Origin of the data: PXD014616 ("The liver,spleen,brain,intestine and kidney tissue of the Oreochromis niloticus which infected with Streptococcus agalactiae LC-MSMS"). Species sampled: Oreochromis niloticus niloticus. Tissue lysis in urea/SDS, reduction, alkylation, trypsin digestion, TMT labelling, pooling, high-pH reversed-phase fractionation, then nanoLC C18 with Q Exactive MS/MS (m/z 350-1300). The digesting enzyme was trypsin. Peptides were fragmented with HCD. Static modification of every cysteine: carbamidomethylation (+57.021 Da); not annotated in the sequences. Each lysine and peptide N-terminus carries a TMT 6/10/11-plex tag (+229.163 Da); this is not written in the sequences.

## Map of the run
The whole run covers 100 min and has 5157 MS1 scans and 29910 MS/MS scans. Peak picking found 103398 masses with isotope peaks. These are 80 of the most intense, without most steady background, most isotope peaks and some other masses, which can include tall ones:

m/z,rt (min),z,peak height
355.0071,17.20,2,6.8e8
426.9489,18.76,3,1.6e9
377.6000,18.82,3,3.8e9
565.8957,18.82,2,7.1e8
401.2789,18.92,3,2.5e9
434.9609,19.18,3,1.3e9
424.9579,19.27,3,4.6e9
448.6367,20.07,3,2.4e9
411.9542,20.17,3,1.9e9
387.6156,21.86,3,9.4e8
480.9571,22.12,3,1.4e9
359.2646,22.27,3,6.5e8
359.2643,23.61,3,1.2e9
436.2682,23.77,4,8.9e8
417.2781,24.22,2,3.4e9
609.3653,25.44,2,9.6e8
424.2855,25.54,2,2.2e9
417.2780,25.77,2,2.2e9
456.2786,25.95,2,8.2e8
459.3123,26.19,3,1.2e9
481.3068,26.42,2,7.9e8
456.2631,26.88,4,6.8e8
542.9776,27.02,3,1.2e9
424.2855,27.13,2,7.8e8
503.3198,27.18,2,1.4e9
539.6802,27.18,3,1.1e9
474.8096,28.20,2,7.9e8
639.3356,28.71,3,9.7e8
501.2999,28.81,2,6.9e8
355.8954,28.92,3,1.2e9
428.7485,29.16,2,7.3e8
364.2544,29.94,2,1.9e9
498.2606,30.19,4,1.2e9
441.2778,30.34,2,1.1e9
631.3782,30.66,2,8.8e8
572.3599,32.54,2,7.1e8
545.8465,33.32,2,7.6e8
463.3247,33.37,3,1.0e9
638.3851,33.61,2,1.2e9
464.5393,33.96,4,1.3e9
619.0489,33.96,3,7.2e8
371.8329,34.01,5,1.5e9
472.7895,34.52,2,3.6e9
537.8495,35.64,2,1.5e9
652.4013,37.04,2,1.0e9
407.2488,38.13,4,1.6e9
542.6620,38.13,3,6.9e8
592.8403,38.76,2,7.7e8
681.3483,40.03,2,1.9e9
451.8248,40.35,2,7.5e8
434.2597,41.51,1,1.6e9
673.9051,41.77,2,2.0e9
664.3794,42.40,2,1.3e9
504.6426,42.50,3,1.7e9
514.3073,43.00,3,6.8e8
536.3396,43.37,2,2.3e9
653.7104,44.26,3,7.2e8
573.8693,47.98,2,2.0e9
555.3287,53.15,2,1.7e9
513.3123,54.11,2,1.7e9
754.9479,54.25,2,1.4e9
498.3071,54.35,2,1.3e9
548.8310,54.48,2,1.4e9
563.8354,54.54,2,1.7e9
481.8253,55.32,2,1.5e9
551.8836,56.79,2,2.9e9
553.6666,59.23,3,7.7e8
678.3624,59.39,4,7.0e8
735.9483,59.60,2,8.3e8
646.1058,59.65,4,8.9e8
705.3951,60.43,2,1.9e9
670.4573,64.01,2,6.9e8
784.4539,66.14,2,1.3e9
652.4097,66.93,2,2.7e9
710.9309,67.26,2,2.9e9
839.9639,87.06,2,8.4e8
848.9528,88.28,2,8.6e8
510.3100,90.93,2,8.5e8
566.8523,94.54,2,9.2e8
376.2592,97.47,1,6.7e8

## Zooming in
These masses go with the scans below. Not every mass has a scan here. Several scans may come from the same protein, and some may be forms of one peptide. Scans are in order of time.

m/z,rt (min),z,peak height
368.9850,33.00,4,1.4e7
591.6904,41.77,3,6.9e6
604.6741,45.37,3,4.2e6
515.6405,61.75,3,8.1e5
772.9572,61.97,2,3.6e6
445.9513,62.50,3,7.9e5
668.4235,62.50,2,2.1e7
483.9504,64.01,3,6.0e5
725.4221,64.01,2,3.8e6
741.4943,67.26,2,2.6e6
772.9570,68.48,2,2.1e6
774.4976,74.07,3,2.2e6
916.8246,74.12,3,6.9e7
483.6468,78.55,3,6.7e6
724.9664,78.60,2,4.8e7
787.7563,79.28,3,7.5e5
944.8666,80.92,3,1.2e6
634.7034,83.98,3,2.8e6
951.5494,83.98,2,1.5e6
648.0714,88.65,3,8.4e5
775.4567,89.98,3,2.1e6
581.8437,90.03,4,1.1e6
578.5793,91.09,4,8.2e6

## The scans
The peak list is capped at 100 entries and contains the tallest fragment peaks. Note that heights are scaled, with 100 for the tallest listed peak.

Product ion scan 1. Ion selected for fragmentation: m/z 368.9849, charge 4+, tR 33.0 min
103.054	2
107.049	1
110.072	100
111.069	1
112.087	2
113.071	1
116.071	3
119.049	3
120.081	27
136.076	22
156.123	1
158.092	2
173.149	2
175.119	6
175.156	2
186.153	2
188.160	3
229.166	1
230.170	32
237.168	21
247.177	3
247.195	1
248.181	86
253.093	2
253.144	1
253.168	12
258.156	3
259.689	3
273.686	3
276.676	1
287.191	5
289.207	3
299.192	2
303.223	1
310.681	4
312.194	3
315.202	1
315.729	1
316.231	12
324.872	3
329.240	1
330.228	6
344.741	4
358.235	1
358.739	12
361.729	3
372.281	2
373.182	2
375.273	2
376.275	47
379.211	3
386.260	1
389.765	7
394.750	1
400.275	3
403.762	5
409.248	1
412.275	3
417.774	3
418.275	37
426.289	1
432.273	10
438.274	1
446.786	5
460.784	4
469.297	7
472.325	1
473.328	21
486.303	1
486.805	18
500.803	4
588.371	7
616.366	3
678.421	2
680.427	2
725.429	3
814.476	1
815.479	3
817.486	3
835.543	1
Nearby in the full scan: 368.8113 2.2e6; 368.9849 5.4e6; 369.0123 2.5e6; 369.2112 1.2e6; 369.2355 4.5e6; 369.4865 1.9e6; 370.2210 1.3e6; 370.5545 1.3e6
Interpretation: unknown

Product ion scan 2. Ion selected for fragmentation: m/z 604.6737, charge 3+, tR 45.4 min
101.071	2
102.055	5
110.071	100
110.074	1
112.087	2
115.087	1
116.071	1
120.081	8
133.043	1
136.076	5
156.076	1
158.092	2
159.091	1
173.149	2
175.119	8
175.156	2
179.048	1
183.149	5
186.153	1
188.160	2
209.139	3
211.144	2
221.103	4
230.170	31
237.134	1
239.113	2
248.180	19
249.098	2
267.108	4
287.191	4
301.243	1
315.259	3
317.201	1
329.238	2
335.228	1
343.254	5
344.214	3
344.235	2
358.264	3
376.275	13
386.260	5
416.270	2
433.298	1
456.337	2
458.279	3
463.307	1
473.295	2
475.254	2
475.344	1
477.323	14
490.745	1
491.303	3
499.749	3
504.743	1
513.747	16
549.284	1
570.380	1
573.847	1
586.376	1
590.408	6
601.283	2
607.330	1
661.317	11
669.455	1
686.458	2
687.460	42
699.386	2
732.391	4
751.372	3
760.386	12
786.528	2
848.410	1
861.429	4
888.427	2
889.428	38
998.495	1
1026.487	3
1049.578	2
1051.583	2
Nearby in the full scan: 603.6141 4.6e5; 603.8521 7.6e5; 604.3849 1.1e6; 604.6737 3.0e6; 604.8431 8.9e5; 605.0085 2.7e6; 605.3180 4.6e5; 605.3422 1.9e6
Interpretation: NMEGVEHVPLTK [99%]
Peaks accounted for: {"376.28": "y1", "477.32": "y2", "590.41": "y3", "687.46": "y4", "344.24": "y4^2+", "786.53": "y5", "344.21": "b1", "475.25": "b2", "661.32": "b4", "760.39": "b5", "889.43": "b6", "1026.49": "b7", "513.75": "b7^2+", "358.26": "y1-H2O", "287.19": "y3-NH3^2+", "669.46": "y4-H2O", "335.23": "y4-H2O^2+", "504.74": "b7-H2O^2+", "732.39": "a5", "861.43": "a6", "998.50": "a7", "183.15": "internal PL-CO", "209.14": "internal HV-CO", "211.14": "internal PL", "237.13": "internal HV", "239.11": "internal EH-CO", "249.10": "internal EH-H2O", "267.11": "internal EH", "102.06": "imm(E)", "110.07": "imm(H)", "230.17": "whole tag"}

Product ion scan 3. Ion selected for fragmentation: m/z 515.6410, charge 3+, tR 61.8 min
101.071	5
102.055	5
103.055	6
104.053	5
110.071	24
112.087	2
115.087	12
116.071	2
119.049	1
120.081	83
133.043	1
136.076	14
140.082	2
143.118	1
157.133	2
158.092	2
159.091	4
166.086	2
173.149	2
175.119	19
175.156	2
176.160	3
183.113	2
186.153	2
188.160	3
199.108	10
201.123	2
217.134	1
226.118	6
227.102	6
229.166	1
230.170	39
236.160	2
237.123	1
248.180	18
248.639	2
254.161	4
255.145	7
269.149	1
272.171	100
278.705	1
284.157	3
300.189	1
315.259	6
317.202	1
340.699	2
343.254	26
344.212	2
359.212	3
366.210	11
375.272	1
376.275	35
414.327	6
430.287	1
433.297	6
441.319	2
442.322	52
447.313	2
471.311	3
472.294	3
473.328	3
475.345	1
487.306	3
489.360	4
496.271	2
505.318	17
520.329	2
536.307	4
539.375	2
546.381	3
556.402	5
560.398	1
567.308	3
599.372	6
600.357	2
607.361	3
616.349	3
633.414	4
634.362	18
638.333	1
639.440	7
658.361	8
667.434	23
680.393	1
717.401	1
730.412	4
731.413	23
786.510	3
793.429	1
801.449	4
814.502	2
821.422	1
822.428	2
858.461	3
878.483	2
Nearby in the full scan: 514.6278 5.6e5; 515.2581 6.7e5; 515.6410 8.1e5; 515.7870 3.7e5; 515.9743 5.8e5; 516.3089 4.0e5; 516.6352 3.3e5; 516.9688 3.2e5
Interpretation: LVPQFPEEK [99%]
Peaks accounted for: {"376.28": "y1", "505.32": "y2", "634.36": "y3", "731.41": "y4", "366.21": "y4^2+", "878.48": "y5", "343.25": "b1", "442.32": "b2", "539.38": "b3", "667.43": "b4", "814.50": "b5", "487.31": "y2-H2O", "616.35": "y3-H2O", "315.26": "a1", "414.33": "a2", "639.44": "a4", "786.51": "a5", "199.11": "internal PE-CO", "226.12": "internal PQ", "227.10": "internal PE", "101.07": "imm(Q)", "102.06": "imm(E)", "120.08": "imm(F)", "230.17": "whole tag"}

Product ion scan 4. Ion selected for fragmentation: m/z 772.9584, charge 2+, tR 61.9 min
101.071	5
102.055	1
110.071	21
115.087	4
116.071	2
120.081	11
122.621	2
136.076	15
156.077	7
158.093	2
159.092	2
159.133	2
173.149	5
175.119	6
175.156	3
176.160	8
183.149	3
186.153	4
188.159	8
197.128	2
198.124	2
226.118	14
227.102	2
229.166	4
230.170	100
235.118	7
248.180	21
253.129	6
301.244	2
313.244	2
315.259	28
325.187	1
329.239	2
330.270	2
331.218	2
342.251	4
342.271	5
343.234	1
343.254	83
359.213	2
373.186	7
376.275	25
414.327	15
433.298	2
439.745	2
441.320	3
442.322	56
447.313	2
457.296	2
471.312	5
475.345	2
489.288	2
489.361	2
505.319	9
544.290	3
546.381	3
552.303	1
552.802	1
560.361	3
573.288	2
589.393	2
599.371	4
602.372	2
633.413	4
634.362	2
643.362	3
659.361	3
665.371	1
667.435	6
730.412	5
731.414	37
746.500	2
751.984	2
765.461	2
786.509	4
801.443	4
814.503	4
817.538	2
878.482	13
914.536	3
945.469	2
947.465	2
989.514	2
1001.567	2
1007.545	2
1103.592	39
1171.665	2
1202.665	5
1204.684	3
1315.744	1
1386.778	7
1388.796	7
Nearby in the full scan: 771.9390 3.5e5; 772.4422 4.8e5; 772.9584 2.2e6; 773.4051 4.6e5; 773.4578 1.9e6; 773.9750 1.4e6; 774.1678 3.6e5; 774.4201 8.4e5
Same neutral mass as scan 3, in a different charge state and at about the same time. Shared peaks include scan 3's b2, b4, b5, y1, y2, y3, y4 and y5.
Interpretation: LVPQFPEEK [99%]
Peaks accounted for: {"376.28": "y1", "505.32": "y2", "634.36": "y3", "731.41": "y4", "878.48": "y5", "439.75": "y5^2+", "1103.59": "y7", "552.30": "y7^2+", "1202.67": "y8", "343.25": "b1", "442.32": "b2", "667.44": "b4", "814.50": "b5", "989.51": "y6-NH3", "315.26": "a1", "414.33": "a2", "786.51": "a5", "197.13": "internal VP", "198.12": "internal PQ-CO", "226.12": "internal PQ", "227.10": "internal PE", "325.19": "internal VPQ", "373.19": "internal PQF", "101.07": "imm(Q)", "102.06": "imm(E)", "120.08": "imm(F)", "230.17": "whole tag", "552.80": "y7^2+ isotope"}

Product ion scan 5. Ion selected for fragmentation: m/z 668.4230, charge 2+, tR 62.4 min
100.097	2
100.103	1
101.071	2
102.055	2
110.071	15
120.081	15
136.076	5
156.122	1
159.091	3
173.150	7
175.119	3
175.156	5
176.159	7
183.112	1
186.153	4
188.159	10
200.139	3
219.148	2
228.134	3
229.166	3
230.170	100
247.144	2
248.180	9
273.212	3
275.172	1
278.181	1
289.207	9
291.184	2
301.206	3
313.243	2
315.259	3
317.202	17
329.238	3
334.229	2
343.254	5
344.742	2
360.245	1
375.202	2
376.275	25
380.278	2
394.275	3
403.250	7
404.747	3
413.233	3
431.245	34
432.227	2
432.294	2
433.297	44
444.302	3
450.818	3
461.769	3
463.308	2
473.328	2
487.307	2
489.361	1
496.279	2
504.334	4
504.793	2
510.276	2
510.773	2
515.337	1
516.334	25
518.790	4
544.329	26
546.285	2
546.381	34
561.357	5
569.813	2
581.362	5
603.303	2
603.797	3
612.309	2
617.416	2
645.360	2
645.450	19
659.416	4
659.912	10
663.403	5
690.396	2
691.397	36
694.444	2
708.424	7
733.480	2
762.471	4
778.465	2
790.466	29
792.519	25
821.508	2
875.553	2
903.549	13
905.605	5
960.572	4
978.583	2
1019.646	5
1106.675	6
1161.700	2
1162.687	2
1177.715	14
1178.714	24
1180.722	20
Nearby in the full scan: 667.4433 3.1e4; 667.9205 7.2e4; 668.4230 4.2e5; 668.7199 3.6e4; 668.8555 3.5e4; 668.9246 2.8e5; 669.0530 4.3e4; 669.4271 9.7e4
Interpretation: SNIFVIGK [99%]
Peaks accounted for: {"376.28": "y1", "433.30": "y2", "546.38": "y3", "645.45": "y4", "792.52": "y5", "905.61": "y6", "1019.65": "y7", "317.20": "b1", "431.25": "b2", "544.33": "b3", "691.40": "b4", "790.47": "b5", "903.55": "b6", "960.57": "b7", "413.23": "b2-H2O", "289.21": "a1", "403.25": "a2", "516.33": "a3", "663.40": "a4", "762.47": "a5", "875.55": "a6", "659.42": "p-H2O^2+", "659.91": "p-NH3^2+", "200.14": "internal NI-CO", "219.15": "internal FV-CO", "228.13": "internal NI", "247.14": "internal FV", "375.20": "internal NIF", "120.08": "imm(F)", "230.17": "whole tag"}

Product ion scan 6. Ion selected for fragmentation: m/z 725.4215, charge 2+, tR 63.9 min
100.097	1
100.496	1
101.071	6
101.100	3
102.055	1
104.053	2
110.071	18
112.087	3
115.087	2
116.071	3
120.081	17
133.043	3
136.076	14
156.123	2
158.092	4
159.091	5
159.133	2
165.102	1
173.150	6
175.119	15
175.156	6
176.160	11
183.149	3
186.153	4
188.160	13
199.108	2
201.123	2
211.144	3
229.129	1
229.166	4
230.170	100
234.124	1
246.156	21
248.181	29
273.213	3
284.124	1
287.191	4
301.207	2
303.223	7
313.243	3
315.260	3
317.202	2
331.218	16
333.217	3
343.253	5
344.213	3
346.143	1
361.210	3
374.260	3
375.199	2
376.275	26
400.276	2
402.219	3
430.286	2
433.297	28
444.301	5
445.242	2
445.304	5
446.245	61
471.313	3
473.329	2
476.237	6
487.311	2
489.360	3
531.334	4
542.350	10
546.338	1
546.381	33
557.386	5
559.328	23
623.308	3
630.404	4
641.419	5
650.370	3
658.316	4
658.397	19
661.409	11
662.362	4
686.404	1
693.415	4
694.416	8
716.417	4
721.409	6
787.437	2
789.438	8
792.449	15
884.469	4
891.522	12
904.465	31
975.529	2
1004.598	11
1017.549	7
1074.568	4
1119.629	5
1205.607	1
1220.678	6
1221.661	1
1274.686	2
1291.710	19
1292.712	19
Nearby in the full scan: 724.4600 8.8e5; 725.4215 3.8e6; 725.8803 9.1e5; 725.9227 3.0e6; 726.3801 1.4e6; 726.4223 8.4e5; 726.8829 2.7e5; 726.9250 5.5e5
Interpretation: TDIVMDIGK [99%]
Peaks accounted for: {"376.28": "y1", "433.30": "y2", "546.38": "y3", "661.41": "y4", "792.45": "y5", "891.52": "y6", "1004.60": "y7", "1119.63": "y8", "331.22": "b1", "446.25": "b2", "559.33": "b3", "658.40": "b4", "789.44": "b5", "904.47": "b6", "1017.55": "b7", "1074.57": "b8", "303.22": "a1", "531.33": "a3", "630.40": "a4", "716.42": "p-H2O^2+", "346.14": "internal VMD", "104.05": "imm(M)", "230.17": "whole tag"}

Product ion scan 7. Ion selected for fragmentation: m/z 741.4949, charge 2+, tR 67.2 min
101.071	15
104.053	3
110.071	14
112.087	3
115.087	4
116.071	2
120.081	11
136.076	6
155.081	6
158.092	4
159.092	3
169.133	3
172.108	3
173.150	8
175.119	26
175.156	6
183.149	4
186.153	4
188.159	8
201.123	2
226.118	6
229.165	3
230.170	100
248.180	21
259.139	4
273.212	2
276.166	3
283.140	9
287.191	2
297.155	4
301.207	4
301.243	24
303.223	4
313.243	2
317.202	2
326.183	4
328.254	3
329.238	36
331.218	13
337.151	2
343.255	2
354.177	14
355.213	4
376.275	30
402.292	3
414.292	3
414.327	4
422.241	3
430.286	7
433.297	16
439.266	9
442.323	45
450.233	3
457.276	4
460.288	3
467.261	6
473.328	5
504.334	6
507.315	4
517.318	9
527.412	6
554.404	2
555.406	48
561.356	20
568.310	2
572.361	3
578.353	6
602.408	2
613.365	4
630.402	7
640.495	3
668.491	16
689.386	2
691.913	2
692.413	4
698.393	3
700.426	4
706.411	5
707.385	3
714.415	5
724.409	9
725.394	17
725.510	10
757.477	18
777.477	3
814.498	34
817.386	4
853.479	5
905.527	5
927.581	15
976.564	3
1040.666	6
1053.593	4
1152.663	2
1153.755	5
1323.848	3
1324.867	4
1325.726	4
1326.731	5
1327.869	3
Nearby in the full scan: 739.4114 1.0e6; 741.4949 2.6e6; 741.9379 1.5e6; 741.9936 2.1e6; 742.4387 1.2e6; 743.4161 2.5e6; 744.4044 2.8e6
Interpretation: VLLIGPVGAGK [99%]
Peaks accounted for: {"376.28": "y1", "433.30": "y2", "504.33": "y3", "561.36": "y4", "757.48": "y6", "814.50": "y7", "927.58": "y8", "1040.67": "y9", "1153.76": "y10", "329.24": "b1", "442.32": "b2", "555.41": "b3", "668.49": "b4", "725.51": "b5", "301.24": "a1", "414.33": "a2", "527.41": "a3", "640.50": "a4", "230.17": "whole tag"}

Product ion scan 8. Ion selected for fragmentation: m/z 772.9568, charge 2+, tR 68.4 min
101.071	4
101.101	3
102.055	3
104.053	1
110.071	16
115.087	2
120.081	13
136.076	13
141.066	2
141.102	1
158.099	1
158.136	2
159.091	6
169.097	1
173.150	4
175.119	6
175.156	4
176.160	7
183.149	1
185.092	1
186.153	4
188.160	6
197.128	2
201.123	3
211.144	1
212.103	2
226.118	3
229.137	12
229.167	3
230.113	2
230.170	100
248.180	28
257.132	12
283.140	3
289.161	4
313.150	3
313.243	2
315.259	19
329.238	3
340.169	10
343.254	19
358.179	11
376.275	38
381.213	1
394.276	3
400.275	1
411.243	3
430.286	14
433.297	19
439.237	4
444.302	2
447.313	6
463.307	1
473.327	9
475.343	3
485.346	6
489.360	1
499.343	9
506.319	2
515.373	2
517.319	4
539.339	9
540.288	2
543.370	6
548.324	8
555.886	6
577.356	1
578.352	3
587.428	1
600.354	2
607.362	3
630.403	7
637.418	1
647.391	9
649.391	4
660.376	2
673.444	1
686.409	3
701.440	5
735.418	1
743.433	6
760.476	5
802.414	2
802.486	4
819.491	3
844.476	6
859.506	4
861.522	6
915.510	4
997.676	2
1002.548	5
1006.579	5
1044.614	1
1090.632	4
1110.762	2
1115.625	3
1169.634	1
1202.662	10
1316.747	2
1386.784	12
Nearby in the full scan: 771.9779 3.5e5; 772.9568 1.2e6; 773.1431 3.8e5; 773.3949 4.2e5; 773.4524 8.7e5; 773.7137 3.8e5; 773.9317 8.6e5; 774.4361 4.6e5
Interpretation: ISLSATGFYK [99%]
Peaks accounted for: {"376.28": "y1", "539.34": "y2", "686.41": "y3", "743.43": "y4", "844.48": "y5", "915.51": "y6", "1002.55": "y7", "1115.63": "y8", "1202.66": "y9", "343.25": "b1", "430.29": "b2", "543.37": "b3", "630.40": "b4", "701.44": "b5", "802.49": "b6", "859.51": "b7", "1006.58": "b8", "1169.63": "b9", "315.26": "a1", "515.37": "a3", "673.44": "a5", "212.10": "internal ATG-H2O", "230.11": "internal ATG", "120.08": "imm(F)", "136.08": "imm(Y)", "230.17": "whole tag"}

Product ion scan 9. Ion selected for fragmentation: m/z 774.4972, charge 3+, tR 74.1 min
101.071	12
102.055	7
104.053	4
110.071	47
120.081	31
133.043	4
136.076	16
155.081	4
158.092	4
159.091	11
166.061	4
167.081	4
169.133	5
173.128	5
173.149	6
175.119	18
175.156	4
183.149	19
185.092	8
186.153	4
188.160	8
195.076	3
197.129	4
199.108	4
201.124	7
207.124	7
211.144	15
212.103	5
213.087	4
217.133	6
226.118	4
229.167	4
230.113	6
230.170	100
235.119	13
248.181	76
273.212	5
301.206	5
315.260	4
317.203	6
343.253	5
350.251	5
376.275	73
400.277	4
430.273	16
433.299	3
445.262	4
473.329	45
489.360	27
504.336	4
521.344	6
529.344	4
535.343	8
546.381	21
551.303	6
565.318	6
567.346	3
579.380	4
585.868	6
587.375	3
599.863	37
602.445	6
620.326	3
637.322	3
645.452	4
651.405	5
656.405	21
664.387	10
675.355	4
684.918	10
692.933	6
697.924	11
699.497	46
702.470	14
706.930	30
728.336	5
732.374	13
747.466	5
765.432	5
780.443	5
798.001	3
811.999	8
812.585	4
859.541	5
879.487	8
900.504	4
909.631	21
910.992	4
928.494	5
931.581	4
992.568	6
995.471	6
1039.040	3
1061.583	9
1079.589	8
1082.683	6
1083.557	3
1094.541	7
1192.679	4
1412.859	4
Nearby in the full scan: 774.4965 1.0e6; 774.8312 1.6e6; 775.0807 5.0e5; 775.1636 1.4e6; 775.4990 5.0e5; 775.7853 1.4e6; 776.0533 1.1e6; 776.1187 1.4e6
Interpretation: SQGKPIELTPLPLLK [99%]
Peaks accounted for: {"376.28": "y1", "489.36": "y2", "602.45": "y3", "699.50": "y4", "350.25": "y4^2+", "812.59": "y5", "909.63": "y6", "317.20": "b1", "445.26": "b2", "859.54": "b4", "430.27": "b4^2+", "535.34": "b6^2+", "599.86": "b7^2+", "656.41": "b8^2+", "1412.86": "b9", "706.93": "b9^2+", "812.00": "b11^2+", "697.92": "b9-H2O^2+", "101.07": "imm(Q)", "102.06": "imm(E)", "230.17": "whole tag"}

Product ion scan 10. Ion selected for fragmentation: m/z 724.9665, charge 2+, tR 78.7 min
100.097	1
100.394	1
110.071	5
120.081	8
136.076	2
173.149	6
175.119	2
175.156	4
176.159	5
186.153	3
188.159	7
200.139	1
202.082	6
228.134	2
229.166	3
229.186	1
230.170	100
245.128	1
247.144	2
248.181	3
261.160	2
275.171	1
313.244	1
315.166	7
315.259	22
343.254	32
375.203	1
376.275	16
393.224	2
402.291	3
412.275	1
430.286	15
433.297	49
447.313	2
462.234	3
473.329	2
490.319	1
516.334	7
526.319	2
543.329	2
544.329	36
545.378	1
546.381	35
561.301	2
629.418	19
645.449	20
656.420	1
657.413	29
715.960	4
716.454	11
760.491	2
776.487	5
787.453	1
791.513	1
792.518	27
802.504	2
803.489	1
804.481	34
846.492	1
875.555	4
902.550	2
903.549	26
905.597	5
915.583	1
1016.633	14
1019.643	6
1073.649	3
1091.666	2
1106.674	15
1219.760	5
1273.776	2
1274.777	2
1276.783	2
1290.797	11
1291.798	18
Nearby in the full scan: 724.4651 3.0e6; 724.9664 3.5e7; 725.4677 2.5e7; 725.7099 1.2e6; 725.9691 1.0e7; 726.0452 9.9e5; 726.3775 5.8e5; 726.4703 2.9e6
Compared with scan 5, this peptide measures about 113.09 Da heavier. Recurring here: that scan's y1, y2, y3, y4, y5, y6 and y7. Shifted by that mass: scan 5's b1 to 430.29 (b2 here), b2 to 544.33 (b3 here), b3 to 657.41 (b4 here), b4 to 804.48 (b5 here), b5 to 903.55 (b6 here).
Interpretation: LSNIFVIGK [99%]
Peaks accounted for: {"376.28": "y1", "433.30": "y2", "546.38": "y3", "645.45": "y4", "792.52": "y5", "905.60": "y6", "1019.64": "y7", "1106.67": "y8", "343.25": "b1", "430.29": "b2", "544.33": "b3", "657.41": "b4", "804.48": "b5", "903.55": "b6", "1016.63": "b7", "1073.65": "b8", "412.28": "b2-H2O", "526.32": "b3-H2O", "787.45": "b5-NH3", "315.26": "a1", "402.29": "a2", "516.33": "a3", "629.42": "a4", "776.49": "a5", "875.56": "a6", "715.96": "p-H2O^2+", "716.45": "p-NH3^2+", "200.14": "internal NI-CO", "202.08": "internal SN", "228.13": "internal NI", "247.14": "internal FV", "261.16": "internal IF", "315.17": "internal SNI", "375.20": "internal NIF", "462.23": "internal SNIF", "120.08": "imm(F)", "230.17": "whole tag"}

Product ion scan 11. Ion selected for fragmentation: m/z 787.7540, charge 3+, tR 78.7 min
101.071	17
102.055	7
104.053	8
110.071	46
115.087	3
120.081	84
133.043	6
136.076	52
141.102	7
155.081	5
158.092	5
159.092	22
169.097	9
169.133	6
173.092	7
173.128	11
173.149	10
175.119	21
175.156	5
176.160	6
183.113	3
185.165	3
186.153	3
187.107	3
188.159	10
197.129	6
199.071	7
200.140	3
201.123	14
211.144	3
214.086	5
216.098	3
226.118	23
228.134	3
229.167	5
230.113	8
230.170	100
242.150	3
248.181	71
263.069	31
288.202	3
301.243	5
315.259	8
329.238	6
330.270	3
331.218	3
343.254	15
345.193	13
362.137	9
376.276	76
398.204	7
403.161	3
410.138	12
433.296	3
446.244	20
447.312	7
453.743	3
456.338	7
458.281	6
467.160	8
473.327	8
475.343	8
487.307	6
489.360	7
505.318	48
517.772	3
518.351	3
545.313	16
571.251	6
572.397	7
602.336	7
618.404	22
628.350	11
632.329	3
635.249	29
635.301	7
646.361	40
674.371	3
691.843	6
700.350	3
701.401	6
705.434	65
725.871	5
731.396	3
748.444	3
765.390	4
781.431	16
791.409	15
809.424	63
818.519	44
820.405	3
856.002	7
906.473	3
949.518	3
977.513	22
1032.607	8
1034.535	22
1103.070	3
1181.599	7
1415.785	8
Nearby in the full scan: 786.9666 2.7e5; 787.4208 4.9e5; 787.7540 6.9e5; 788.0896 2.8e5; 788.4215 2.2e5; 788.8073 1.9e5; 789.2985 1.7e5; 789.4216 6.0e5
Interpretation: TDVTYPAGFM(+15.99)DVISIEK with an M+1 precursor [99%]
Peaks accounted for: {"376.28": "y1", "505.32": "y2", "618.40": "y3", "705.43": "y4", "818.52": "y5", "1032.61": "y7", "331.22": "b1", "446.24": "b2", "545.31": "b3", "646.36": "b4", "809.42": "b5", "906.47": "b6", "977.51": "b7", "1034.54": "b8", "1181.60": "b9", "487.31": "y2-H2O", "628.35": "b4-H2O", "791.41": "b5-H2O", "781.43": "a5", "949.52": "a7", "141.10": "internal PA-CO", "169.10": "internal PA", "173.13": "internal VT-CO", "183.11": "internal VT-H2O", "201.12": "internal VT", "226.12": "internal PAG", "263.07": "internal M(+15.99)D", "362.14": "internal M(+15.99)DV", "410.14": "internal FM(+15.99)D", "467.16": "internal GFM(+15.99)D", "635.25": "internal PAGFM(+15.99)D", "102.06": "imm(E)", "104.05": "imm(M)", "120.08": "imm(F)", "136.08": "imm(Y)", "230.17": "whole tag"}

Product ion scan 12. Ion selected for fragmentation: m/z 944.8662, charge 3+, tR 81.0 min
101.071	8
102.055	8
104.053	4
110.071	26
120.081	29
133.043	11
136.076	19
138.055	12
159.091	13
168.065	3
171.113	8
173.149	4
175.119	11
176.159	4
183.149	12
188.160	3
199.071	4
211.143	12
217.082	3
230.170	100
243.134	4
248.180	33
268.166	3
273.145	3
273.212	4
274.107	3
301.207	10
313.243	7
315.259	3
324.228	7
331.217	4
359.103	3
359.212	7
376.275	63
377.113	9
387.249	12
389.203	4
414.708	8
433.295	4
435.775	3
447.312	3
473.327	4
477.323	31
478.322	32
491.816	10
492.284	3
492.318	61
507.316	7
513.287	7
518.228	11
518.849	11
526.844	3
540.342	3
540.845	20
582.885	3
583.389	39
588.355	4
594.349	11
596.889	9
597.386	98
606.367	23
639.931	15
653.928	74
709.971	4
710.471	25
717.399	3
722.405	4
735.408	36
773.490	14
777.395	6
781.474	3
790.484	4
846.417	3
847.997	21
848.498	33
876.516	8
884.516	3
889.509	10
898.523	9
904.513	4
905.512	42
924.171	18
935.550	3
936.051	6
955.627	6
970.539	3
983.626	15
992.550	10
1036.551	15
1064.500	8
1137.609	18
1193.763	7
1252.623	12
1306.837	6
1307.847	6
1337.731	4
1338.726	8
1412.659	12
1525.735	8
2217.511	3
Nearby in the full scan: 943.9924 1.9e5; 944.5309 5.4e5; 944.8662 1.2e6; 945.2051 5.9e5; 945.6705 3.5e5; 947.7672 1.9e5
Interpretation: EGKPLPIILCDTMGLEETK with an M+1 precursor [99%]
Peaks accounted for: {"376.28": "y1", "477.32": "y2", "606.37": "y3", "735.41": "y4", "848.50": "y5", "905.51": "y6", "1036.55": "y7", "1137.61": "y8", "1252.62": "y9", "1412.66": "y10", "1525.74": "y11", "359.21": "b1", "773.49": "b3", "387.25": "b3^2+", "435.78": "b4^2+", "983.63": "b5", "492.32": "b5^2+", "540.85": "b6^2+", "1193.76": "b7", "597.39": "b7^2+", "1306.84": "b8", "653.93": "b8^2+", "710.47": "b9^2+", "790.48": "b10^2+", "848.00": "b11^2+", "898.52": "b12^2+", "992.55": "b14^2+", "588.36": "y3-H2O", "717.40": "y4-H2O", "781.47": "b10-H2O^2+", "889.51": "b12-H2O^2+", "331.22": "a1", "955.63": "a5", "171.11": "internal GL", "183.15": "internal PL-CO", "199.07": "internal DT-H2O", "211.14": "internal PL", "217.08": "internal DT", "243.13": "internal LE", "324.23": "internal LPI", "359.10": "internal CDT-H2O", "377.11": "internal CDT", "102.06": "imm(E)", "104.05": "imm(M)", "133.04": "imm(C(cam))", "230.17": "whole tag", "1307.85": "b8 isotope"}

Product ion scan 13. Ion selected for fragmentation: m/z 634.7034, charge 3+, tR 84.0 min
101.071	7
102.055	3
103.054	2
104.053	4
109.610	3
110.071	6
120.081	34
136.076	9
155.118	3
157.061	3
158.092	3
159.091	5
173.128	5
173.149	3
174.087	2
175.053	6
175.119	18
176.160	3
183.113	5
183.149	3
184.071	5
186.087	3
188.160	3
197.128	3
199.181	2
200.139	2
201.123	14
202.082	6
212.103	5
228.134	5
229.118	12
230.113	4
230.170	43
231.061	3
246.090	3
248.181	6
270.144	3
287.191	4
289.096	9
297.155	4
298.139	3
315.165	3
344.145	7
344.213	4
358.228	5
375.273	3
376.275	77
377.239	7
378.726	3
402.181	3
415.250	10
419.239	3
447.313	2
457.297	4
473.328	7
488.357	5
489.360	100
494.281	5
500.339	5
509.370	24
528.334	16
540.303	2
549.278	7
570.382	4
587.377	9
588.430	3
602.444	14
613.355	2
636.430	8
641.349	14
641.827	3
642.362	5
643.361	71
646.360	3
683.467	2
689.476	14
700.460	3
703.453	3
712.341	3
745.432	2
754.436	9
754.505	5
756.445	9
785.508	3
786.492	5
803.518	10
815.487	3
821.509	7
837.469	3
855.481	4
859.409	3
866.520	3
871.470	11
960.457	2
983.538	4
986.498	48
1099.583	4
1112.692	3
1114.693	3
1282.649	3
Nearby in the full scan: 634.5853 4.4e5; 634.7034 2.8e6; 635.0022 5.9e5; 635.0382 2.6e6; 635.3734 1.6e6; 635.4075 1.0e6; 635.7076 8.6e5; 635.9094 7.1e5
Interpretation: GAGLDIDDLNSILK [99%]
Peaks accounted for: {"376.28": "y1", "489.36": "y2", "602.44": "y3", "689.48": "y4", "803.52": "y5", "287.19": "b1", "358.23": "b2", "415.25": "b3", "528.33": "b4", "643.36": "b5", "756.45": "b6", "871.47": "b7", "986.50": "b8", "1099.58": "b9", "785.51": "y5-H2O", "786.49": "y5-NH3", "1282.65": "b11-H2O", "500.34": "a4", "173.13": "internal SI-CO", "174.09": "internal NS-CO", "183.11": "internal SI-H2O", "184.07": "internal NS-H2O", "200.14": "internal LN-CO", "201.12": "internal SI", "202.08": "internal NS", "228.13": "internal LN", "229.12": "internal LD", "231.06": "internal DD", "297.16": "internal LNS-H2O", "315.17": "internal LNS", "344.15": "internal DID", "230.17": "whole tag"}

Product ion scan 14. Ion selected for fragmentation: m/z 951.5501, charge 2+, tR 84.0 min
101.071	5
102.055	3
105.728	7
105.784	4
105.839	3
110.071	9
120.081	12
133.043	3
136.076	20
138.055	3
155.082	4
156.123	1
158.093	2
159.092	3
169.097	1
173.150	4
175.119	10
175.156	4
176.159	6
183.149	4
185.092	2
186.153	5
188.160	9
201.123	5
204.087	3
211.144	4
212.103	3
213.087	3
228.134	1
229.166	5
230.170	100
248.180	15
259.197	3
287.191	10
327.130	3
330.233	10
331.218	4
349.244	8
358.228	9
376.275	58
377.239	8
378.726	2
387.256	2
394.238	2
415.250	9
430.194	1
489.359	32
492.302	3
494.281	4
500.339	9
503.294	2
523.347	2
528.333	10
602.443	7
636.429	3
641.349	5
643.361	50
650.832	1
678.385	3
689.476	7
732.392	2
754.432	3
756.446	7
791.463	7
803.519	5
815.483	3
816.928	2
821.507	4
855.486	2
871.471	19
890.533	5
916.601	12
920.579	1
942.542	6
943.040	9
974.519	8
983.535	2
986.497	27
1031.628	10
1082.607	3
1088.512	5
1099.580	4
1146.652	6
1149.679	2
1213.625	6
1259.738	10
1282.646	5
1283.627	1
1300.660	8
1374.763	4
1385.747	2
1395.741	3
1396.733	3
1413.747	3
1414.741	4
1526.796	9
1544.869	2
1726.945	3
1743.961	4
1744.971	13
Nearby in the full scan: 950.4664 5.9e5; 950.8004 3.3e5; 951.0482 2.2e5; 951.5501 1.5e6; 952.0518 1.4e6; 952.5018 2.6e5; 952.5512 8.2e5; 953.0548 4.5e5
The same neutral mass as scan 13, in a different charge state and at about the same time. The peaks in common include scan 13's b7, b8, b9, y1, y2, y3, y4 and y5.
Interpretation: GAGLDIDDLNSILK [99%]
Peaks accounted for: {"376.28": "y1", "489.36": "y2", "602.44": "y3", "689.48": "y4", "803.52": "y5", "916.60": "y6", "1031.63": "y7", "1146.65": "y8", "1259.74": "y9", "1374.76": "y10", "1544.87": "y12", "287.19": "b1", "358.23": "b2", "415.25": "b3", "528.33": "b4", "643.36": "b5", "756.45": "b6", "871.47": "b7", "986.50": "b8", "1099.58": "b9", "1213.63": "b10", "1300.66": "b11", "1413.75": "b12", "1282.65": "b11-H2O", "1283.63": "b11-NH3", "1395.74": "b12-H2O", "259.20": "a1", "330.23": "a2", "387.26": "a3", "500.34": "a4", "1385.75": "a12", "942.54": "p-H2O^2+", "943.04": "p-NH3^2+", "201.12": "internal SI", "228.13": "internal LN", "430.19": "internal DLNS", "230.17": "whole tag", "1396.73": "b12-H2O isotope", "1414.74": "b12 isotope"}

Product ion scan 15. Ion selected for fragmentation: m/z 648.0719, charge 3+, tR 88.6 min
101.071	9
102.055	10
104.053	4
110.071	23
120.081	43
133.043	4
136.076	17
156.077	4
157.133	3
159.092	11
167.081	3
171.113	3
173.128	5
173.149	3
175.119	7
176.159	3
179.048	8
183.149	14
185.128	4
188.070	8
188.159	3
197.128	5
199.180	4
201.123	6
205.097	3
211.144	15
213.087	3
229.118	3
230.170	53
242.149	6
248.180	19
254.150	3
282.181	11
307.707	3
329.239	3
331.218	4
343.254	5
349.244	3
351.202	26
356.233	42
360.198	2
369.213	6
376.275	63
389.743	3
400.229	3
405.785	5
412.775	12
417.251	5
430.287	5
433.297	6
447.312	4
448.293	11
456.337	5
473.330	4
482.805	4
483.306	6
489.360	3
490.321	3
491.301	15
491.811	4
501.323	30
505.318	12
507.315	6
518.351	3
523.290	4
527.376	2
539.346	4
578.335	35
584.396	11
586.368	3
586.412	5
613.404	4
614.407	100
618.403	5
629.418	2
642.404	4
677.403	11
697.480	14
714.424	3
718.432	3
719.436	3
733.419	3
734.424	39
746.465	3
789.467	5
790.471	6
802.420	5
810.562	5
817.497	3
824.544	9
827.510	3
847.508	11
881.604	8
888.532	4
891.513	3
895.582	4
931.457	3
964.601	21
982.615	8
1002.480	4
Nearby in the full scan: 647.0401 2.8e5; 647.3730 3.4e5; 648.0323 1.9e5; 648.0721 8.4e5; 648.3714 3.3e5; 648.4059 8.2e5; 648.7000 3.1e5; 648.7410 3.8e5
Interpretation: TVAIPLASLLGVSDK [99%]
Peaks accounted for: {"376.28": "y1", "491.30": "y2", "578.34": "y3", "677.40": "y4", "734.42": "y5", "847.51": "y6", "331.22": "b1", "430.29": "b2", "501.32": "b3", "614.41": "b4", "824.54": "b6", "895.58": "b7", "982.62": "b8", "964.60": "b8-H2O", "473.33": "a3", "586.41": "a4", "282.18": "internal AIP", "369.21": "internal PLAS", "230.17": "whole tag"}
Further peaks fit a co-eluting peptide: GLGTDEEAIIQILANR (3+, m/z 648.03): y1 175.12, y3 360.20, y5 586.37, y6 714.42, y7 827.51, b7 931.46

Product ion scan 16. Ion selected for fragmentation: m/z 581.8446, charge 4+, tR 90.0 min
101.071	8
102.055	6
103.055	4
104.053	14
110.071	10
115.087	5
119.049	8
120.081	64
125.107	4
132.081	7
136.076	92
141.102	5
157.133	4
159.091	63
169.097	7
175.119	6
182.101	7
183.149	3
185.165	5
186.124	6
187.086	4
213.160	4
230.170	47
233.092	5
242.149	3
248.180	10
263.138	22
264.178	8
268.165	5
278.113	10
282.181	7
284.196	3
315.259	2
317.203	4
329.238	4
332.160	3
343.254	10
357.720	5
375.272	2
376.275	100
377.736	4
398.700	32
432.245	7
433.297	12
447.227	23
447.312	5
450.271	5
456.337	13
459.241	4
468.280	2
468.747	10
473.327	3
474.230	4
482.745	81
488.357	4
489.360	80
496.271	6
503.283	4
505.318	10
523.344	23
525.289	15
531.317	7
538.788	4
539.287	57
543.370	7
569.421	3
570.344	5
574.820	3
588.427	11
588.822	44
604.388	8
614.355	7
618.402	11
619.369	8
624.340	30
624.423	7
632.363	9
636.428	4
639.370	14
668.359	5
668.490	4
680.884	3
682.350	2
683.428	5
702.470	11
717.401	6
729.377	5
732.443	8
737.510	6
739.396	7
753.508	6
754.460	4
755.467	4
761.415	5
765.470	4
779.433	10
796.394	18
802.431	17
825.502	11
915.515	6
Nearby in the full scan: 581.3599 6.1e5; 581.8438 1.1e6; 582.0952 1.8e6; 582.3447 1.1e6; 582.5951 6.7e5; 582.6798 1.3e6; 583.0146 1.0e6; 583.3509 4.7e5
Interpretation: EHWNPAIVALVYNVLK [99%]
Peaks accounted for: {"376.28": "y1", "489.36": "y2", "588.43": "y3", "702.47": "y4", "496.27": "b2", "682.35": "b3", "796.39": "b4", "398.70": "b4^2+", "447.23": "b5^2+", "482.75": "b6^2+", "539.29": "b7^2+", "588.82": "b8^2+", "624.34": "b9^2+", "680.88": "b10^2+", "474.23": "b6-NH3^2+", "468.28": "a2", "141.10": "internal PA-CO", "169.10": "internal PA", "185.17": "internal IV-CO", "213.16": "internal IV", "263.14": "internal VY", "278.11": "internal YN", "282.18": "internal PAI", "284.20": "internal AIV", "102.06": "imm(E)", "110.07": "imm(H)", "136.08": "imm(Y)", "159.09": "imm(W)", "230.17": "whole tag"}

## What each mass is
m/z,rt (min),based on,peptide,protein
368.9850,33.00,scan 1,not assigned,-
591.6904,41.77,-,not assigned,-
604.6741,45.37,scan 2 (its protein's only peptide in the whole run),NMEGVEHVPLTK,PSMB1 (rests on one peptide)
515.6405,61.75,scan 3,LVPQFPEEK,Xanthine dehydrogenase/oxidase (M1ZML5)
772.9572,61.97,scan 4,LVPQFPEEK,Xanthine dehydrogenase/oxidase (M1ZML5)
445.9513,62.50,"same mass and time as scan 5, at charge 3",SNIFVIGK,RPS4X
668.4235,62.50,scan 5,SNIFVIGK,RPS4X
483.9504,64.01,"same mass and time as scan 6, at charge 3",TDIVMDIGK,Xanthine dehydrogenase/oxidase (M1ZML5)
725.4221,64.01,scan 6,TDIVMDIGK,Xanthine dehydrogenase/oxidase (M1ZML5)
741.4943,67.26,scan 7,VLLIGPVGAGK,Interferon-induced protein 44-like (I3K9J1)
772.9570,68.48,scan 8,ISLSATGFYK,Xanthine dehydrogenase/oxidase (M1ZML5)
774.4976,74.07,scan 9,SQGKPIELTPLPLLK,PPP2R5E
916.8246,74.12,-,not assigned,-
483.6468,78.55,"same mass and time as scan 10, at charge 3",LSNIFVIGK,RPS4X
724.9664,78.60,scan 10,LSNIFVIGK,RPS4X
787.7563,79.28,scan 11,TDVTYPAGFM(+15.99)DVISIEK with an M+1 precursor,RPS4X
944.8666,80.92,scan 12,EGKPLPIILCDTMGLEETK with an M+1 precursor,a variant or close relative of Interferon-induced protein 44-like (I3K9J1)
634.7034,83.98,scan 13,GAGLDIDDLNSILK,Interferon-induced protein 44-like (I3K9J1)
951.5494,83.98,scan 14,GAGLDIDDLNSILK,Interferon-induced protein 44-like (I3K9J1)
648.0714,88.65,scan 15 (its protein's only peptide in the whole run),TVAIPLASLLGVSDK,CERS2 (rests on one peptide)
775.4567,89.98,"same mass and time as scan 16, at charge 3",EHWNPAIVALVYNVLK,PPP2R5E
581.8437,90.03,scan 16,EHWNPAIVALVYNVLK,PPP2R5E
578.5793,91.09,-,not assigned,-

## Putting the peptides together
- Scans 3, 4, 6 and 8: 3 peptides of Xanthine dehydrogenase/oxidase (M1ZML5). These scans cover residues 320-328, 1138-1147 and 1189-1197 of its 1342 residues.
- Scans 5, 10 and 11: 3 peptides of Ribosomal protein S4 X-linked (RPS4X, A0A669F3W5). These scans cover residues 113-129 and 257-265 of its 298 residues.
- Scans 7, 12, 13 and 14: 3 peptides of Interferon-induced protein 44-like (LOC100701136, I3K9J1) or of its close relatives.
- Scans 9 and 16: 2 peptides of Serine/threonine protein phosphatase 2A regulatory subunit (PPP2R5E, A0A669D3M8). These scans cover residues 52-66 and 411-426 of its 481 residues.